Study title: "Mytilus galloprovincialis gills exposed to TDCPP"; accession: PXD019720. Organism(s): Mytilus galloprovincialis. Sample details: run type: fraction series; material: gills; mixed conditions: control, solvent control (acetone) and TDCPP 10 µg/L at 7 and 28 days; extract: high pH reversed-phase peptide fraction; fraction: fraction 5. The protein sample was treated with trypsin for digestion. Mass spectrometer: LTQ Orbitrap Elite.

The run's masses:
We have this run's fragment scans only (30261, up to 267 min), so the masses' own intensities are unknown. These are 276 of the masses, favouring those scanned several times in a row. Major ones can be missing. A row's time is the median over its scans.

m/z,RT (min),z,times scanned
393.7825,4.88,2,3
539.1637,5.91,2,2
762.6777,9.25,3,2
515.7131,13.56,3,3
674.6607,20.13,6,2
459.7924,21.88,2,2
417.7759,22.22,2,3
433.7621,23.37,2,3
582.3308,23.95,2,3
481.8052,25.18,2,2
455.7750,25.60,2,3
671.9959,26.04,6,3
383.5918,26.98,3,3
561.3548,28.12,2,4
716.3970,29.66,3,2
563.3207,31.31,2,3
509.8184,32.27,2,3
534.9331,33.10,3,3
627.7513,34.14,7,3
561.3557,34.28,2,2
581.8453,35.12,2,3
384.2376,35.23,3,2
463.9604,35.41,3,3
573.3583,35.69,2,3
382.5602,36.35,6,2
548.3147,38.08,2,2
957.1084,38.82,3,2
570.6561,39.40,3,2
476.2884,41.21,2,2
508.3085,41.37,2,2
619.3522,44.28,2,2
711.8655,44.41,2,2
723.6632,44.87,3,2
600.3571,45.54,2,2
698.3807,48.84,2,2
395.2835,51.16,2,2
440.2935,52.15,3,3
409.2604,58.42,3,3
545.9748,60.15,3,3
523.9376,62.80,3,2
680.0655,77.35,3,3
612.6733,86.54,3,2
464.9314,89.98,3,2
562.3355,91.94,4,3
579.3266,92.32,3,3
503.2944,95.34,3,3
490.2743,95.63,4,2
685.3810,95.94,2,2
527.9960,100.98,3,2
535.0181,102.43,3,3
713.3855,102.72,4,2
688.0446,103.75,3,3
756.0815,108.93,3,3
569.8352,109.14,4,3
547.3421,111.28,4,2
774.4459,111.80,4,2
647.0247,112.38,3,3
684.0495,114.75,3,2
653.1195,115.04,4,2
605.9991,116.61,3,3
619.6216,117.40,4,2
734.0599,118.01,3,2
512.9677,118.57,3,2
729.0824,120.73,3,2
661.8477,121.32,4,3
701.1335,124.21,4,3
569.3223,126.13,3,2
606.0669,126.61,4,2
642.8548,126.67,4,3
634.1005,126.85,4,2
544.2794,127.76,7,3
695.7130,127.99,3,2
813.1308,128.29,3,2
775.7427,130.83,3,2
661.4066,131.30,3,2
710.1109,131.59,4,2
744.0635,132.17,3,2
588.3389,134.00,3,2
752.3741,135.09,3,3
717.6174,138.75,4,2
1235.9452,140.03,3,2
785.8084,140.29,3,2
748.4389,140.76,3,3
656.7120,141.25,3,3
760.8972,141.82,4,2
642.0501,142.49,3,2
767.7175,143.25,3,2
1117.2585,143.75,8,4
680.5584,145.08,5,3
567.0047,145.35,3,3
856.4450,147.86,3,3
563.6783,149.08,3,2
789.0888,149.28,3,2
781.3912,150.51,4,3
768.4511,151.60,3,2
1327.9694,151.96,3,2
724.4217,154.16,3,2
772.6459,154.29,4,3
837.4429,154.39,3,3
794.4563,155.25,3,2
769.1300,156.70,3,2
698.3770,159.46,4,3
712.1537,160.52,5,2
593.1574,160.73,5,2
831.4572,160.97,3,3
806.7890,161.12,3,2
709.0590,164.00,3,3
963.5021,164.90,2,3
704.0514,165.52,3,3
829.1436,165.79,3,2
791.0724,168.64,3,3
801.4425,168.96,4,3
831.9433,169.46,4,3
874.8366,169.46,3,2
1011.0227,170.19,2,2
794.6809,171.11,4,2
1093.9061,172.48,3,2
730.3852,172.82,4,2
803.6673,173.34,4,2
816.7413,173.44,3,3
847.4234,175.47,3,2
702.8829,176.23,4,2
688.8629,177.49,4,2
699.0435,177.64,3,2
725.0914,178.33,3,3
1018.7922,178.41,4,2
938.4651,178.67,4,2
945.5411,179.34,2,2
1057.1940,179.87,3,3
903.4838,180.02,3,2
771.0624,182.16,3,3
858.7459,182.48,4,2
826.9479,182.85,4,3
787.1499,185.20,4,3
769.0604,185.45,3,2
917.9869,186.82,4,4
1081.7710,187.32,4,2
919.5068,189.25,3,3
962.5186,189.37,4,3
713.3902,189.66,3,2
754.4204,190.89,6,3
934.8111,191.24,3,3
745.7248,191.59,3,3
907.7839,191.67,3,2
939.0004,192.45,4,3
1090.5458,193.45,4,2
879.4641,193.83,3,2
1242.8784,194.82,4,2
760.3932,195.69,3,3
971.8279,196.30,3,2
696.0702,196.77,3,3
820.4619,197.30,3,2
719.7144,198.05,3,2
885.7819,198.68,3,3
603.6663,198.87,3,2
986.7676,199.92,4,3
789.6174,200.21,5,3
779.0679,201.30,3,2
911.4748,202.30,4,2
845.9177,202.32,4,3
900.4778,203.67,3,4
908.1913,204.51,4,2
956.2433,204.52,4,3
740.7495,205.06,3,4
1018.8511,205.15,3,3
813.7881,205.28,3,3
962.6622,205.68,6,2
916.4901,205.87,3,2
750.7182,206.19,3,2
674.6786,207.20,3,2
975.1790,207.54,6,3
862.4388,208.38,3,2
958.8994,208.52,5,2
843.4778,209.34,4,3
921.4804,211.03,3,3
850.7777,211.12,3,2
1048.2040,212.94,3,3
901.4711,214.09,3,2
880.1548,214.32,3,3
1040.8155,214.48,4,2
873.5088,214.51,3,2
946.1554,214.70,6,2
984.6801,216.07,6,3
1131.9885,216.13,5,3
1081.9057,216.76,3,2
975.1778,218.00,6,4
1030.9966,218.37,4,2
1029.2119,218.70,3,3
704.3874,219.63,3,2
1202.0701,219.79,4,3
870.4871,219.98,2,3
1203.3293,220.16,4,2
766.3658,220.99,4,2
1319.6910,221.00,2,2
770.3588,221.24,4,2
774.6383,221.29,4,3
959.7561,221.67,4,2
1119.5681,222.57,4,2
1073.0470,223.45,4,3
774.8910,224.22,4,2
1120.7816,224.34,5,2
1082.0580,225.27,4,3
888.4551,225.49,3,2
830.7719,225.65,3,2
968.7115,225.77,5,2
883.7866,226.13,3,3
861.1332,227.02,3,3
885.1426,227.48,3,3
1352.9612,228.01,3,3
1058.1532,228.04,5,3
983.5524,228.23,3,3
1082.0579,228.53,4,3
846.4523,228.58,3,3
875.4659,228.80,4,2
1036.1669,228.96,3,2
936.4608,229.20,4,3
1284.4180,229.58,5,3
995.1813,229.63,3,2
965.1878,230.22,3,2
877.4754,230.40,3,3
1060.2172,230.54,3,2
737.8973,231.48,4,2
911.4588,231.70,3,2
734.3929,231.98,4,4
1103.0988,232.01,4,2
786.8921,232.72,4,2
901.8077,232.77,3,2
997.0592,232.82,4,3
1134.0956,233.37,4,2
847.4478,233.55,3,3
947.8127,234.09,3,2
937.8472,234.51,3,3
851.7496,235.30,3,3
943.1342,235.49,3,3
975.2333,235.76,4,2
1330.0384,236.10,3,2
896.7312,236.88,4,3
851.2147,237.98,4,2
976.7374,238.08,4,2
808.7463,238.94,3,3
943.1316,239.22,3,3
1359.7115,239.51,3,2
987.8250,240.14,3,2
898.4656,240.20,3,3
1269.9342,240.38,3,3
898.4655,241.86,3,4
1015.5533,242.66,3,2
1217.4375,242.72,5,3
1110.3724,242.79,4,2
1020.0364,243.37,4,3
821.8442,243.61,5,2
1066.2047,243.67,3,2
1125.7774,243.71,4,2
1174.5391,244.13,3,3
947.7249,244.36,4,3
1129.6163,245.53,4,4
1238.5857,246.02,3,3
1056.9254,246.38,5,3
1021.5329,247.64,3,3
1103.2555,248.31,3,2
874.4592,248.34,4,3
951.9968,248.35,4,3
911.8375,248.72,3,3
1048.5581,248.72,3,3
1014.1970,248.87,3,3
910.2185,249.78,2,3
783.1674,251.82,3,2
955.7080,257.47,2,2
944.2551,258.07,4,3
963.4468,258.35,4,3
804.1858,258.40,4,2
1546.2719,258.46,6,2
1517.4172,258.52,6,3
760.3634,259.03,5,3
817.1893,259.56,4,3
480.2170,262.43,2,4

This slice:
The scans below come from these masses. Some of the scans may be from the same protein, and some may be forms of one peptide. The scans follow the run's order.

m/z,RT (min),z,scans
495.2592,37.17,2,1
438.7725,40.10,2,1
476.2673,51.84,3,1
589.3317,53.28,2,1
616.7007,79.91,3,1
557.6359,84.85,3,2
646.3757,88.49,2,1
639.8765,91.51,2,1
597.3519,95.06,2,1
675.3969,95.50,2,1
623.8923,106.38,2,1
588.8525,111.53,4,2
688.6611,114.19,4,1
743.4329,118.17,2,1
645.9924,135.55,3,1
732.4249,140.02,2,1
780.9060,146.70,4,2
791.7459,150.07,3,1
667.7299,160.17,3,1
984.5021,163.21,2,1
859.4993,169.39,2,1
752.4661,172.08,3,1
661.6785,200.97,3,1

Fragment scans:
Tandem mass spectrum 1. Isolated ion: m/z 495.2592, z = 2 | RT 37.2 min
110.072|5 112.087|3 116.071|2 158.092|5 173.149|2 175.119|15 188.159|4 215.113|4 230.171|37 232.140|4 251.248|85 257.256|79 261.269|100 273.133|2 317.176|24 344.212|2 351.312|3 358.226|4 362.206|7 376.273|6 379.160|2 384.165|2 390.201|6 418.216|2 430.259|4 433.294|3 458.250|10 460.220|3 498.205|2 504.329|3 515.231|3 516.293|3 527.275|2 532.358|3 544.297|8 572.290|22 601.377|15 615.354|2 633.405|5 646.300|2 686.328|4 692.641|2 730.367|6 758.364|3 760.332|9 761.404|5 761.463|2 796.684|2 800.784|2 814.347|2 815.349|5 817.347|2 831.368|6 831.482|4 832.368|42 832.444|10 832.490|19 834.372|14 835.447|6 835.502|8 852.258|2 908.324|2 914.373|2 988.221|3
Candidates:
1. (+229.16)-GGNNWGR - fairly confident
Source protein: Chitin-binding type-4 domain-containing protein (MGAL_10B079766, A0A8B6HPZ3)
Annotation:
- y1, 175.119
- y2, 232.140
- y3, 418.216
- y5, 646.300
- b2, 344.212
- b3, 458.250
- b4, 572.290
- b5, 758.364
- y1-17, 158.092
- y2-17, 215.113
- y4-17, 515.231
- a3, 430.259
- a4, 544.297
- imm(R-17), 112.087

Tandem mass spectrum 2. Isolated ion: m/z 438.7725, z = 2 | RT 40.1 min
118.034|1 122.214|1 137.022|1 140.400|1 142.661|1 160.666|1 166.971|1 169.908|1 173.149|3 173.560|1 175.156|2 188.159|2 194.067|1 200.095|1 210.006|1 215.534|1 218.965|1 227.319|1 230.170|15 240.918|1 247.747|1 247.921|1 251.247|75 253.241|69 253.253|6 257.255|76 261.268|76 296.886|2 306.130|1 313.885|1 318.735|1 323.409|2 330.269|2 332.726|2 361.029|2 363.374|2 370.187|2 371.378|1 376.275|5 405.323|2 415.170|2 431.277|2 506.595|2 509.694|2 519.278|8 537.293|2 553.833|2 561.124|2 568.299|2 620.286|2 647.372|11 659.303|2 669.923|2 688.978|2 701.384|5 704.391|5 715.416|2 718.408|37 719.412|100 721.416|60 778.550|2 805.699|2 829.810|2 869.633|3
Candidates: unknown

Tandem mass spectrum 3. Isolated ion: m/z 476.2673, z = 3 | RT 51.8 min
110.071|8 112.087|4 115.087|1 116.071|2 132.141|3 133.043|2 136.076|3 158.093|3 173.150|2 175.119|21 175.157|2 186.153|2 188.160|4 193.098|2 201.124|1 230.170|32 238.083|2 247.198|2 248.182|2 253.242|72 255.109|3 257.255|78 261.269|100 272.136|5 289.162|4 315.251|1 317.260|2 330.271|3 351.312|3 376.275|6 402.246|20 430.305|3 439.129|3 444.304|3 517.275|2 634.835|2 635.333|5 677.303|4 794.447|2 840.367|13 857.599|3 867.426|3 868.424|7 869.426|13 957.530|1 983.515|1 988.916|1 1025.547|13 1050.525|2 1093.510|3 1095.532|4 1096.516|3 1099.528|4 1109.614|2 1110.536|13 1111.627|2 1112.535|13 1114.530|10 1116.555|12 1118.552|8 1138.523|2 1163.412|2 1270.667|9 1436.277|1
Candidates:
1. (+229.16)-K(+229.16)YC(+57.02)DLNR - confident
Source protein: Large ribosomal subunit protein uL13 (MGAL_10B071448, A0A8B6G7J5)
Annotation:
- y1, 175.119
- y2, 289.162
- y3, 402.246
- y4, 517.275
- y5, 677.303
- y6, 840.367
- b4, 1025.547
- y1-17, 158.093
- y2-17, 272.136
- imm(R-17), 112.087
- imm(C(cam)), 133.043
- imm(Y), 136.076
- whole tag, 230.170

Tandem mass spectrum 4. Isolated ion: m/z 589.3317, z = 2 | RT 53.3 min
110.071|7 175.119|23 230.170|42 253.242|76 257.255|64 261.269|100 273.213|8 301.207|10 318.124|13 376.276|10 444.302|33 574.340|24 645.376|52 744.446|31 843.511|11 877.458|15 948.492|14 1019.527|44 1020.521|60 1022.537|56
Candidates:
1. (+229.16)-ATTAAVVC(+57.02)R - confident
Source protein: Neurotrypsin (MGAL_10B057849, A0A8B6BJU2)
Annotation:
- y1, 175.119
- y8, 877.458
- b1, 301.207
- b4, 574.340
- b5, 645.376
- b6, 744.446
- b7, 843.511
- y2-17, 318.124
- a1, 273.213
- whole tag, 230.170

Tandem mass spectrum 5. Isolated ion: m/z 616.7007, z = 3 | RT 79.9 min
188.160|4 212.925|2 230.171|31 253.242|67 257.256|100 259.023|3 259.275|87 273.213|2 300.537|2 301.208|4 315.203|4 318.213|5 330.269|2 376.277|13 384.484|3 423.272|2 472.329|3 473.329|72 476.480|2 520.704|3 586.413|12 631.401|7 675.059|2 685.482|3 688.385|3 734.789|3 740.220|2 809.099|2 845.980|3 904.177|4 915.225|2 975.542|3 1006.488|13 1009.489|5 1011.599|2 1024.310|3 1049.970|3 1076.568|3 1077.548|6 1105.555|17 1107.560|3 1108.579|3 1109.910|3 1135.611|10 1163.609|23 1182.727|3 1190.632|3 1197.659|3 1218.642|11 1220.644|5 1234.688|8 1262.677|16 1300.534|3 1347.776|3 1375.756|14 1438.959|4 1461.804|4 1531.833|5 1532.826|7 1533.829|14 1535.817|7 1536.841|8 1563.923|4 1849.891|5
Candidates:
1. (+229.16)-AK(+229.16)SEC(+57.02)EVLPK(+229.16) - confident
Source protein: P-type domain-containing protein (MGAL_10B015220, A0A8B6D9K2)
Annotation:
- y1, 376.277
- y2, 473.329
- y3, 586.413
- y4, 685.482
- y8, 1190.632
- b1, 301.208
- b6, 1163.609
- b7, 1262.677
- b8, 1375.756
- b8(2+), 688.385
- a1, 273.213
- a6, 1135.611
- a7, 1234.688
- a8, 1347.776
- whole tag, 230.171

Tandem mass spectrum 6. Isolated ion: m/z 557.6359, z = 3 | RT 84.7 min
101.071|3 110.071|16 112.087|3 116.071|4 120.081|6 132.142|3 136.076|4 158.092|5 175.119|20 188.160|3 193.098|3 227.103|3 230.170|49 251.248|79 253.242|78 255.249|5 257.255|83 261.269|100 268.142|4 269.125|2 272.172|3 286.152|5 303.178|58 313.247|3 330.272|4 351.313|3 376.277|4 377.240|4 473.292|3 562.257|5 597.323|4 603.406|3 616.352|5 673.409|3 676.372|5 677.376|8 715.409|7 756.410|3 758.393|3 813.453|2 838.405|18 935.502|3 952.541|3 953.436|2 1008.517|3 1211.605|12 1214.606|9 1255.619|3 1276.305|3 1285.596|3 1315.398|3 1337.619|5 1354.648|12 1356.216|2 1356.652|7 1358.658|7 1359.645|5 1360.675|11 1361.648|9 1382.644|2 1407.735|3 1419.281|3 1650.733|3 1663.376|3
Candidates:
1. (+229.16)-MK(+229.16)DYLGSDQR - confident
Source protein: 26S proteasome regulatory subunit 7 (MGAL_10B022921, A0A8B6D816)
Annotation:
- y1, 175.119
- y2, 303.178
- y5, 562.257
- y7, 838.405
- y8, 953.436
- y1-17, 158.092
- y2-17, 286.152
- imm(Q), 101.071
- imm(R-17), 112.087
- imm(Y), 136.076
- whole tag, 230.170

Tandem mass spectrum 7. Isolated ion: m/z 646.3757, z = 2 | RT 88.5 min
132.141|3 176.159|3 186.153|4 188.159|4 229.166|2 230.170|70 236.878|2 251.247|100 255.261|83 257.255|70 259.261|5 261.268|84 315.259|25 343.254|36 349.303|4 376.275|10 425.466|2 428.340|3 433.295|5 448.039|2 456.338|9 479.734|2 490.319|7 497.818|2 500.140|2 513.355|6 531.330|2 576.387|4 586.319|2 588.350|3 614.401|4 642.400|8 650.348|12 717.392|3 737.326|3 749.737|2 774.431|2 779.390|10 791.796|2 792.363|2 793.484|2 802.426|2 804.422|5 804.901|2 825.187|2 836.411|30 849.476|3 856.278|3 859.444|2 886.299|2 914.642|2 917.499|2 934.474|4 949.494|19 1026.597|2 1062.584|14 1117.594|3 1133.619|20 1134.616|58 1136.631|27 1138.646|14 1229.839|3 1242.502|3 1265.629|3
Candidates:
1. (+229.16)-LIGEC(+57.02)GGK(+229.16) - confident
Source protein: Multifunctional fusion protein (MGAL_10B087432, A0A8B6HF71)
Annotation:
- y1, 376.275
- y2, 433.295
- y3, 490.319
- y4, 650.348
- y5, 779.390
- y6, 836.411
- y7, 949.494
- b1, 343.254
- b2, 456.338
- b3, 513.355
- b4, 642.400
- b5, 802.426
- b6, 859.444
- a1, 315.259
- a2, 428.340
- a4, 614.401
- a5, 774.431
- whole tag, 230.170

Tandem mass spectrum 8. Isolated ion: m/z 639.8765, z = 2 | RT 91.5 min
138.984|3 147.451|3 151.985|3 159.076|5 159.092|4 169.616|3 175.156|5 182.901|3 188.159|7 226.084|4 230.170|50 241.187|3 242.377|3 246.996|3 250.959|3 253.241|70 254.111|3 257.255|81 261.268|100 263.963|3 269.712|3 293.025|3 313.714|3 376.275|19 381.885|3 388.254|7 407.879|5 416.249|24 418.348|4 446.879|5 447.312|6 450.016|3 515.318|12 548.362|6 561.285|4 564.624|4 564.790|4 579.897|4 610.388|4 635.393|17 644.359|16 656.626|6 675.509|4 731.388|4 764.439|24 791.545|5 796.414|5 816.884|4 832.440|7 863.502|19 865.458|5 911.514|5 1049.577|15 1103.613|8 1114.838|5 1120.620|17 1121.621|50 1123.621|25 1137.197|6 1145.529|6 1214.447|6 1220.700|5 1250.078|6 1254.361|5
Candidates: unidentified

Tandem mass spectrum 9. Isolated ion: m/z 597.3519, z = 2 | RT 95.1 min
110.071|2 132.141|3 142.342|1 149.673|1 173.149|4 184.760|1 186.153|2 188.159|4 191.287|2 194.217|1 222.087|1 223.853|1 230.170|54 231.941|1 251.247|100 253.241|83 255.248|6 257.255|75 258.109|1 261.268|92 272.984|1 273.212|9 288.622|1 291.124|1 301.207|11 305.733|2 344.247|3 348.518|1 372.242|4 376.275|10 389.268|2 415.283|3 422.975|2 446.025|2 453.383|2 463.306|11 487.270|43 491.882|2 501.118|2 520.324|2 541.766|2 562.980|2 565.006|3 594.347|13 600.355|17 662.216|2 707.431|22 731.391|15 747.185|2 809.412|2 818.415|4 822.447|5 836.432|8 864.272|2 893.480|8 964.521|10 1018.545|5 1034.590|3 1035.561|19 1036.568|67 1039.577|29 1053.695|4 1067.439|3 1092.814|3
Candidates:
1. (+229.16)-AADLMSK(+229.16) - confident
Source protein: Multifunctional fusion protein (MGAL_10B087432, A0A8B6HF71)
Annotation:
- y1, 376.275
- y2, 463.306
- y3, 594.347
- y4, 707.431
- y5, 822.447
- y6, 893.480
- b1, 301.207
- b2, 372.242
- b3, 487.270
- b4, 600.355
- b5, 731.391
- b6, 818.415
- a1, 273.212
- a2, 344.247
- whole tag, 230.170

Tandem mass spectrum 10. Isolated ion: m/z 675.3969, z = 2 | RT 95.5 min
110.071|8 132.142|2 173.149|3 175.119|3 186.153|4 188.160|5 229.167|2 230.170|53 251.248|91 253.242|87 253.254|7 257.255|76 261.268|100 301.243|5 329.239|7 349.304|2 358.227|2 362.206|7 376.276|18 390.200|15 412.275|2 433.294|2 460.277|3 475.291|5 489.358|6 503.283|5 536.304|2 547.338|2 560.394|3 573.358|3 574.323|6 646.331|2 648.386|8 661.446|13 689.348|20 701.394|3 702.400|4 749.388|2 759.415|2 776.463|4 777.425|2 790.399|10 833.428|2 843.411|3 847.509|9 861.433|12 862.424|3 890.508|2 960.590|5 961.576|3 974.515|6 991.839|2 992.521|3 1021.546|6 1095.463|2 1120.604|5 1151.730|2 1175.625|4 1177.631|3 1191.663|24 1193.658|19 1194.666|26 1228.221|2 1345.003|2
Candidates:
1. (+229.16)-C(+57.02)IADTAIK(+229.16) - confident
Source protein: MICOS complex subunit MIC10 (MGAL_10B090154, A0A8B6F700)
Annotation:
- y1, 376.276
- y2, 489.358
- y3, 560.394
- y4, 661.446
- y5, 776.463
- y6, 847.509
- y7, 960.590
- b1, 390.200
- b2, 503.283
- b3, 574.323
- b4, 689.348
- b5, 790.399
- b6, 861.433
- b7, 974.515
- a1, 362.206
- a2, 475.291
- whole tag, 230.170

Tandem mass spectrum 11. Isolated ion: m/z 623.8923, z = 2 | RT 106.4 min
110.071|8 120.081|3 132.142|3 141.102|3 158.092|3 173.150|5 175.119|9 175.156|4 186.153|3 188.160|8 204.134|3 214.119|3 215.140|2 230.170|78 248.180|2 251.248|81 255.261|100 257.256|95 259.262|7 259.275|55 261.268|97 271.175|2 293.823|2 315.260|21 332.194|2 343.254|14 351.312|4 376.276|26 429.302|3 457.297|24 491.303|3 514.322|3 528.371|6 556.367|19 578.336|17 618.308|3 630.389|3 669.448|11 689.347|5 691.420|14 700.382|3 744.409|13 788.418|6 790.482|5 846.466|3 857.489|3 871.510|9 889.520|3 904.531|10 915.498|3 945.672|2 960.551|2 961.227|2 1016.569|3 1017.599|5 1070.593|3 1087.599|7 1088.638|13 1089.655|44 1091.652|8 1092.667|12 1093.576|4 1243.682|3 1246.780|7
Candidates:
1. (+229.16)-INVISDK(+229.16) - confident
Source protein: Leucyl aminopeptidase (MGAL_10B063438, A0A8B6EFR5)
Annotation:
- y1, 376.276
- y2, 491.303
- y3, 578.336
- y4, 691.420
- y5, 790.482
- y6, 904.531
- b1, 343.254
- b2, 457.297
- b3, 556.367
- b4, 669.448
- b6, 871.510
- a1, 315.260
- a2, 429.302
- a3, 528.371
- p, 1246.780
- whole tag, 230.170
Likely also present: (+229.16)-GLGGTEITLR [z=2] - y1 175.119, b4 514.322, b6 744.409, y8 846.466, b7 857.489

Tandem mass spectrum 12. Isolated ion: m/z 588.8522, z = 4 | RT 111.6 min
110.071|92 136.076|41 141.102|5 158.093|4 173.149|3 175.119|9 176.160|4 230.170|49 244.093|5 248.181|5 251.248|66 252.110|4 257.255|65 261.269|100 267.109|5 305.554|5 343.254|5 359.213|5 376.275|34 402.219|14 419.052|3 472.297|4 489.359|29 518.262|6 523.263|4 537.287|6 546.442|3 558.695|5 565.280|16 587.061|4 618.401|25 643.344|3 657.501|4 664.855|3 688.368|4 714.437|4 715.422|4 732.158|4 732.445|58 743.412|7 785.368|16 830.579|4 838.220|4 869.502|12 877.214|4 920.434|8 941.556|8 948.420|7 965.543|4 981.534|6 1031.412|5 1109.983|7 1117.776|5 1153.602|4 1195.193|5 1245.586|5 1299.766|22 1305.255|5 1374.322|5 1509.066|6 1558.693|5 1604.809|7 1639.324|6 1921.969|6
Candidates:
1. (+229.16)-ELK(+229.16)DQLNIAHNELK(+229.16) - confident
Source protein: Nucleoprotein TPR (MGAL_10B042944, A0A8B6CXG1)
Annotation:
- y1, 376.275
- y2, 489.359
- y3, 618.401
- y4, 732.445
- y5, 869.502
- b1, 359.213
- b2, 472.297
- b7, 1299.766
- y4-18, 714.437
- y4-17, 715.422
- imm(H), 110.071
- whole tag, 230.170

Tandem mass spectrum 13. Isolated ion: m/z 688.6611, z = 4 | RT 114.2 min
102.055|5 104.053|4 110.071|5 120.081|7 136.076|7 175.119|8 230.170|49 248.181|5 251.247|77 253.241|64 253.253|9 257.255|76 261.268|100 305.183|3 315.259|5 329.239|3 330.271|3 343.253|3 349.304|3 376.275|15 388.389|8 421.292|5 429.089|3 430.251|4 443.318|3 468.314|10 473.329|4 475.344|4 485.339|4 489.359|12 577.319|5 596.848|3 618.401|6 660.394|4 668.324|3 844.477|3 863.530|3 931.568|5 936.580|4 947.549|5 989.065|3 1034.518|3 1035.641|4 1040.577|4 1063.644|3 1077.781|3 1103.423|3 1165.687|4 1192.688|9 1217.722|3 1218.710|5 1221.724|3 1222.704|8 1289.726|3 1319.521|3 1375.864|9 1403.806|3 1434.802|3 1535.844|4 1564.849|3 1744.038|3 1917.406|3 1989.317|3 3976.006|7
Candidates:
1. (+229.16)-VRPPPSTVEIEEVNK(+229.16)EIK(+229.16) - fairly confident
Source protein: Uncharacterized protein (MGAL_10B092265B, A0A8B6EPN5)
Annotation:
- y1, 376.275
- y2, 489.359
- y3, 618.401
- b1, 329.239
- b2, 485.339
- b6, 863.530
- b8, 1063.644
- b9, 1192.688
- b9(2+), 596.848
- b11, 1434.802
- b2-17, 468.314
- b7-17, 947.549
- imm(E), 102.055
- whole tag, 230.170

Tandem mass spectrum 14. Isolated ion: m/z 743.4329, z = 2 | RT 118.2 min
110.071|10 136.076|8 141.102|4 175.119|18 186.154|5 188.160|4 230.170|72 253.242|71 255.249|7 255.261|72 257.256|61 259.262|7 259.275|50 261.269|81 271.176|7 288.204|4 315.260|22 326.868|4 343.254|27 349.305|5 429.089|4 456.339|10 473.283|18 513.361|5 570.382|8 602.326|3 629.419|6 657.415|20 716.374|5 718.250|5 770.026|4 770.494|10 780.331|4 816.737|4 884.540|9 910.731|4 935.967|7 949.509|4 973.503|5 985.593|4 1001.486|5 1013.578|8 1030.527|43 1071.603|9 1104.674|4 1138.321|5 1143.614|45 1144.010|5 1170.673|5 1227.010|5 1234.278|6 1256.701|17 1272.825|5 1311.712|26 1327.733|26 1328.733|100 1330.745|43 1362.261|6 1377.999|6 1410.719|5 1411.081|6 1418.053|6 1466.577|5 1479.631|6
Candidates:
1. (+229.16)-LIGGSLNEGQLR - confident
Source protein: Neurotrypsin (MGAL_10B057849, A0A8B6BJU2)
Annotation:
- y1, 175.119
- y2, 288.204
- y4, 473.283
- y5, 602.326
- y6, 716.374
- y9, 973.503
- y10, 1030.527
- y11, 1143.614
- b1, 343.254
- b2, 456.339
- b3, 513.361
- b4, 570.382
- b5, 657.415
- b6, 770.494
- b7, 884.540
- b8, 1013.578
- y2-17, 271.176
- a1, 315.260
- a5, 629.419
- a8, 985.593
- whole tag, 230.170

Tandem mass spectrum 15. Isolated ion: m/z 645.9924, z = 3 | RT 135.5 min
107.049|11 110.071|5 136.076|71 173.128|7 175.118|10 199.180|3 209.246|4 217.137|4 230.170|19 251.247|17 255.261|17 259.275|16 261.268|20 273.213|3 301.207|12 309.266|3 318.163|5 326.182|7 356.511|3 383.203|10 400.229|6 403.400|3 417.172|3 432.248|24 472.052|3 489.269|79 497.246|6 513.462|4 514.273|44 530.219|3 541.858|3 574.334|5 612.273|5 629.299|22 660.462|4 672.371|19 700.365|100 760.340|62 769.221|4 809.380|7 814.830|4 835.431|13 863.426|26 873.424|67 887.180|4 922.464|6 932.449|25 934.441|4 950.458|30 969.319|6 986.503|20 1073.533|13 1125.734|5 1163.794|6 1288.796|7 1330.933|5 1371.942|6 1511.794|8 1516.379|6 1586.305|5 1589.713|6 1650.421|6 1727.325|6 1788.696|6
Candidates:
1. (+229.16)-AMGPNYSIIMDNGPAR - confident
Source protein: Leucyl aminopeptidase (MGAL_10B063438, A0A8B6EFR5)
Annotation:
- y1, 175.118
- y4, 400.229
- y5, 514.273
- y6, 629.299
- y7, 760.340
- y8, 873.424
- y9, 986.503
- y10, 1073.533
- b1, 301.207
- b2, 432.248
- b3, 489.269
- b5, 700.365
- b6, 863.426
- b7, 950.458
- y3-17, 326.182
- y4-17, 383.203
- y5-17, 497.246
- y6-17, 612.273
- y15-18(2+), 809.380
- b7-18, 932.449
- a1, 273.213
- a5, 672.371
- a6, 835.431
- a7, 922.464
- imm(Y), 136.076
- whole tag, 230.170

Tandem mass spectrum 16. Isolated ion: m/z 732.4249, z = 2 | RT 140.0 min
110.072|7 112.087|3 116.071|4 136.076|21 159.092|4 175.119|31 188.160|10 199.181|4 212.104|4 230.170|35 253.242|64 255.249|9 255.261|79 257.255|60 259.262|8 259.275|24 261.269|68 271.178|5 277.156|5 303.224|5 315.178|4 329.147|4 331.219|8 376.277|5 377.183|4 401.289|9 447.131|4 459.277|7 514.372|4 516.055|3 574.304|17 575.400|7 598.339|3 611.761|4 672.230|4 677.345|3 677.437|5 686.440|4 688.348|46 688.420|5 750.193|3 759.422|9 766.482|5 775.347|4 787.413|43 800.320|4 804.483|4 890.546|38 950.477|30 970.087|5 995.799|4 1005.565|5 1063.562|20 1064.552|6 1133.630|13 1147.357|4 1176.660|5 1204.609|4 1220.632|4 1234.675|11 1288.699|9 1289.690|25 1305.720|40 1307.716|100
Candidates:
1. (+229.16)-TQDNVYLLLR - confident
Source protein: Cystatin domain-containing protein (MGAL_10B004860, A0A8B6CU16)
Annotation:
- y1, 175.119
- y3, 401.289
- y4, 514.372
- y5, 677.437
- y7, 890.546
- y8, 1005.565
- y9, 1133.630
- b1, 331.219
- b2, 459.277
- b3, 574.304
- b4, 688.348
- b5, 787.413
- b6, 950.477
- b7, 1063.562
- b8, 1176.660
- y2-17, 271.178
- a1, 303.224
- a5, 759.422
- internal DNV, 329.147
- internal NVY, 377.183
- imm(R-17), 112.087
- imm(Y), 136.076
- whole tag, 230.170

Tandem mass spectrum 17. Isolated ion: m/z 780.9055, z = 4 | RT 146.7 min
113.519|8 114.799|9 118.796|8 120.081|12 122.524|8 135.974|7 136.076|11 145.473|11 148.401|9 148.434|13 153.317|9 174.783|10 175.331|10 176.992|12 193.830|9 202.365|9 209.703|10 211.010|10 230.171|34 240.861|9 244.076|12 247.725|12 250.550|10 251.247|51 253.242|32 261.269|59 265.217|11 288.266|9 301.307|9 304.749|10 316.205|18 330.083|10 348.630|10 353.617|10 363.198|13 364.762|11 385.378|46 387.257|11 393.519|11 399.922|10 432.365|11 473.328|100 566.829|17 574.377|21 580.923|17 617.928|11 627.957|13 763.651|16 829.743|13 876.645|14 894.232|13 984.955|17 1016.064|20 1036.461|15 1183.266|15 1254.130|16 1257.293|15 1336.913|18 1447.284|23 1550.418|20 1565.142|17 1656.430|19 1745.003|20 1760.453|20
Candidates: no reliable match

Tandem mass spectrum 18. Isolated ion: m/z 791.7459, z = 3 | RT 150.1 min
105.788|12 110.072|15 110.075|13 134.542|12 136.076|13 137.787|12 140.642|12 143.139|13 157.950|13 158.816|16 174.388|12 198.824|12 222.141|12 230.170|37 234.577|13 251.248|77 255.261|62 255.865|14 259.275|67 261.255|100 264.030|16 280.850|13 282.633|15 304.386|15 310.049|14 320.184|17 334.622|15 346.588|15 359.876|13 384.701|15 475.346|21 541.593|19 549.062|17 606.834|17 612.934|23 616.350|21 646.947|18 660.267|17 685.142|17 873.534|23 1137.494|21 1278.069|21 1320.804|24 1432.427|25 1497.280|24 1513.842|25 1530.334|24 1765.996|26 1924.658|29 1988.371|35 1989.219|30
Candidates: unidentified

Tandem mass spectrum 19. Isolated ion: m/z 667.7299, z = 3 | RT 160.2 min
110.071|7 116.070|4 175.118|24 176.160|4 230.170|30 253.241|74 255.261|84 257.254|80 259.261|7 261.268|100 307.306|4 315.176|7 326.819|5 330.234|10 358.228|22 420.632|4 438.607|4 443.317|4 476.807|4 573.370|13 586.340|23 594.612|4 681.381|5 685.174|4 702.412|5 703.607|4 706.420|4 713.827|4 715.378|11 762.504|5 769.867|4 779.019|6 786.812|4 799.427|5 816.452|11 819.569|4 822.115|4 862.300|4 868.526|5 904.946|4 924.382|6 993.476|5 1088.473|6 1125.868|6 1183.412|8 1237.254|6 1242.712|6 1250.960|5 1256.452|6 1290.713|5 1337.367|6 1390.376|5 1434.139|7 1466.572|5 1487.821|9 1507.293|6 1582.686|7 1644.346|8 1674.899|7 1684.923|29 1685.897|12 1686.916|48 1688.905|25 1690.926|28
Candidates:
1. (+229.16)-QLDELK(+229.16)NELATLR - fairly confident
Source protein: Large ribosomal subunit protein uL29 (MGAL_10B068242, A0A8B6EN17)
Annotation:
- y1, 175.118
- y5, 573.370
- y6, 702.412
- y7, 816.452
- b1, 358.228
- b3, 586.340
- b4, 715.378
- y7-17, 799.427
- a1, 330.234
- a2, 443.317
- whole tag, 230.170

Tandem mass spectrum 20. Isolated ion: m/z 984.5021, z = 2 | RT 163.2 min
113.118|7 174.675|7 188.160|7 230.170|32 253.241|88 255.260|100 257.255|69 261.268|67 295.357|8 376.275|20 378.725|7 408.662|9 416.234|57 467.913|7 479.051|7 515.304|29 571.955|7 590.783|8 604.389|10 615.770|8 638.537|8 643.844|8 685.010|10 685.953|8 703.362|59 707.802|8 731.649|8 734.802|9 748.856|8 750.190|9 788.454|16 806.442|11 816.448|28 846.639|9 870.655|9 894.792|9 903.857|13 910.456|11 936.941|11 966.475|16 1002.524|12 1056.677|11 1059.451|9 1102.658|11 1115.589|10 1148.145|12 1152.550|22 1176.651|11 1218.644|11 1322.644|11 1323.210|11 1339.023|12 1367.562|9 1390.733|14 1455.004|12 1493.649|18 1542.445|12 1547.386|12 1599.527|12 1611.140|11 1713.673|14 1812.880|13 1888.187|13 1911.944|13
Candidates:
1. (+229.16)-ADVMGIWC(+57.02)SDEVK(+229.16) - confident
Source protein: Leucyl aminopeptidase (MGAL_10B063438, A0A8B6EFR5)
Annotation:
- y1, 376.275
- y3, 604.389
- y5, 806.442
- y6, 966.475
- y7, 1152.550
- y9, 1322.644
- b2, 416.234
- b3, 515.304
- b5, 703.362
- b6, 816.448
- b7, 1002.524
- b11, 1493.649
- a6, 788.454
- whole tag, 230.170

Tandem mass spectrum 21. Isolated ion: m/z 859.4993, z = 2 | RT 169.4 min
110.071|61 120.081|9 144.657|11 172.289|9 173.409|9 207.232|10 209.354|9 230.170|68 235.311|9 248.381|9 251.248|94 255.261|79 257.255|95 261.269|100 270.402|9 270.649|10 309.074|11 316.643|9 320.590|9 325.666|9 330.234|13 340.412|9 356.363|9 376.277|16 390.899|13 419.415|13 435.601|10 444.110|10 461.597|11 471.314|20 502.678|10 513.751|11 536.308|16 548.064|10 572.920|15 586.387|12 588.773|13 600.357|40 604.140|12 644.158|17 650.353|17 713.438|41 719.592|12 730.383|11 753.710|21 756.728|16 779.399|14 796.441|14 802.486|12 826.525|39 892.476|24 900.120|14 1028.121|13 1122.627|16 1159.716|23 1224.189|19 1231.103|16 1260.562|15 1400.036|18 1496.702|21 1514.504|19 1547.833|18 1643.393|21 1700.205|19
Candidates:
1. (+229.16)-GAIELLLENC(+57.02)K(+229.16) - confident
Source protein: Protein kinase domain-containing protein (MGAL_10B041998, A0A8B6DPF9)
Annotation:
- y1, 376.277
- y2, 536.308
- y3, 650.353
- y4, 779.399
- y5, 892.476
- b3, 471.314
- b4, 600.357
- b5, 713.438
- b6, 826.525
- a2, 330.234
- whole tag, 230.170

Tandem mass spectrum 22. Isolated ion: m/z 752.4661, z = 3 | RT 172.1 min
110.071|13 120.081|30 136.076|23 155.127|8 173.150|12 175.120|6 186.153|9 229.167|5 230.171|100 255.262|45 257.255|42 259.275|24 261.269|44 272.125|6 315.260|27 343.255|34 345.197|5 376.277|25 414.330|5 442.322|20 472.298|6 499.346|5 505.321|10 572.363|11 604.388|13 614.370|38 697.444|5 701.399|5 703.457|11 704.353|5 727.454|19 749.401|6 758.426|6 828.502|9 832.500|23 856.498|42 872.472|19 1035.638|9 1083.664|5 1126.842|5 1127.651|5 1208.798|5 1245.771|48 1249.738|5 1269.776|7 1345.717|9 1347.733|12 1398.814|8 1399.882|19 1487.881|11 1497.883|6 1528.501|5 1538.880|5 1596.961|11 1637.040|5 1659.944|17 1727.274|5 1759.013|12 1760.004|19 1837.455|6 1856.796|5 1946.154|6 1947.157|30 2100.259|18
Candidates:
1. (+229.16)-LVGDLEPLK(+229.16)DVIEK(+229.16) - fairly confident
Source protein: Leucyl aminopeptidase (MGAL_10B063438, A0A8B6EFR5)
Annotation:
- y1, 376.277
- y2, 505.321
- y5, 832.500
- y8, 1399.882
- b1, 343.255
- b2, 442.322
- b3, 499.346
- b4, 614.370
- b5, 727.454
- b6, 856.498
- a1, 315.260
- a2, 414.330
- a6, 828.502
- internal VGD, 272.125
- internal K(+229.16)DV, 572.363
- internal EPLK(+229.16), 697.444
- whole tag, 230.171

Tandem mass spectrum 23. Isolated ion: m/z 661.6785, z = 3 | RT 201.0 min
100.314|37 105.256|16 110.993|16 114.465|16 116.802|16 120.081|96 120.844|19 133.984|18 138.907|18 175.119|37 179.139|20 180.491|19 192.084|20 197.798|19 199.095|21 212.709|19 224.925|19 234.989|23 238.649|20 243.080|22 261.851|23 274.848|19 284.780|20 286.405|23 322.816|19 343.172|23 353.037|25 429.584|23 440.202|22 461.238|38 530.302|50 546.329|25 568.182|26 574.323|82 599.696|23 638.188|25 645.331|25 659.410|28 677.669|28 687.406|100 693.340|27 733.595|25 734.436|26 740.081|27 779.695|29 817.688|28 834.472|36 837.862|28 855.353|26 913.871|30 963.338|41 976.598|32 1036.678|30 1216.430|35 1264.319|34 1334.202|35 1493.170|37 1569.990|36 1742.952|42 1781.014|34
Candidates:
1. (+229.16)-AC(+57.02)IIFFDEIDAVGGAR - fairly confident
Source protein: 26S proteasome regulatory subunit 7 (MGAL_10B022921, A0A8B6D816)
Annotation:
- y1, 175.119
- y6, 530.302
- y7, 645.331
- b2, 461.238
- b3, 574.323
- b4, 687.406
- b5, 834.472
- y4-17, 343.172
- a3, 546.329
- a4, 659.410
- imm(F), 120.081

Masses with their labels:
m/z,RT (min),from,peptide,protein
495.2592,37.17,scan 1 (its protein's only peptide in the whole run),(+229.16)-GGNNWGR,Chitin-binding type-4 domain-containing protein (A0A8B6HPZ3) (rests on one peptide)
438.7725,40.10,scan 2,unknown,-
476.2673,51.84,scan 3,(+229.16)-K(+229.16)YC(+57.02)DLNR,Large ribosomal subunit protein uL13 (A0A8B6G7J5)
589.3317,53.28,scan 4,(+229.16)-ATTAAVVC(+57.02)R,Neurotrypsin (A0A8B6BJU2)
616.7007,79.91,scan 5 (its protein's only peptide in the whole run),(+229.16)-AK(+229.16)SEC(+57.02)EVLPK(+229.16),P-type domain-containing protein (A0A8B6D9K2) (rests on one peptide)
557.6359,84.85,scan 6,(+229.16)-MK(+229.16)DYLGSDQR,26S proteasome regulatory subunit 7 (A0A8B6D816)
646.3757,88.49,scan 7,(+229.16)-LIGEC(+57.02)GGK(+229.16),Multifunctional fusion protein (A0A8B6HF71)
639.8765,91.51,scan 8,unknown,-
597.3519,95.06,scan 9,(+229.16)-AADLMSK(+229.16),Multifunctional fusion protein (A0A8B6HF71)
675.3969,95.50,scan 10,(+229.16)-C(+57.02)IADTAIK(+229.16),MICOS complex subunit MIC10 (A0A8B6F700)
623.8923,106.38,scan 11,(+229.16)-INVISDK(+229.16),Leucyl aminopeptidase (A0A8B6EFR5)
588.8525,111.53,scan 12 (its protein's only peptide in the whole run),(+229.16)-ELK(+229.16)DQLNIAHNELK(+229.16),Nucleoprotein TPR (A0A8B6CXG1) (rests on one peptide)
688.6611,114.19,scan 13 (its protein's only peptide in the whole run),(+229.16)-VRPPPSTVEIEEVNK(+229.16)EIK(+229.16),Uncharacterized protein (A0A8B6EPN5) (rests on one peptide)
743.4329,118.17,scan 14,(+229.16)-LIGGSLNEGQLR,Neurotrypsin (A0A8B6BJU2)
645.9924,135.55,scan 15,(+229.16)-AMGPNYSIIMDNGPAR,Leucyl aminopeptidase (A0A8B6EFR5)
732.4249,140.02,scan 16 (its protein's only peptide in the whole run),(+229.16)-TQDNVYLLLR,Cystatin domain-containing protein (A0A8B6CU16) (rests on one peptide)
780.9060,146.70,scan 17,unknown,-
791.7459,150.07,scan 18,unknown,-
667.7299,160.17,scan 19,(+229.16)-QLDELK(+229.16)NELATLR,Large ribosomal subunit protein uL29 (A0A8B6EN17)
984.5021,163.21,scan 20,(+229.16)-ADVMGIWC(+57.02)SDEVK(+229.16),Leucyl aminopeptidase (A0A8B6EFR5)
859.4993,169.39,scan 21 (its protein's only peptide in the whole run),(+229.16)-GAIELLLENC(+57.02)K(+229.16),Protein kinase domain-containing protein (A0A8B6DPF9) (rests on one peptide)
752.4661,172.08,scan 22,(+229.16)-LVGDLEPLK(+229.16)DVIEK(+229.16),Leucyl aminopeptidase (A0A8B6EFR5)
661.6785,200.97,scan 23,(+229.16)-AC(+57.02)IIFFDEIDAVGGAR,26S proteasome regulatory subunit 7 (A0A8B6D816)

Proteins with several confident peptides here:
- Scans 4 and 14: 2 peptides of Neurotrypsin (MGAL_10B057849, A0A8B6BJU2). These scans cover residues 620-631 and 653-661 of its 866 residues.
- Scans 6 and 23: 2 peptides of 26S proteasome regulatory subunit 7 (MGAL_10B022921, A0A8B6D816). These scans cover residues 1-10 and 292-307 of its 456 residues.
- Scans 7 and 9: 2 peptides of Multifunctional fusion protein (MGAL_10B087432, A0A8B6HF71). These scans cover residues 137-143 and 319-326 of its 557 residues.
- Scans 11, 15, 20 and 22: 4 peptides of Leucyl aminopeptidase (MGAL_10B063438, A0A8B6EFR5). These scans cover residues 34-47, 152-164, 213-219 and 388-403 of its 518 residues.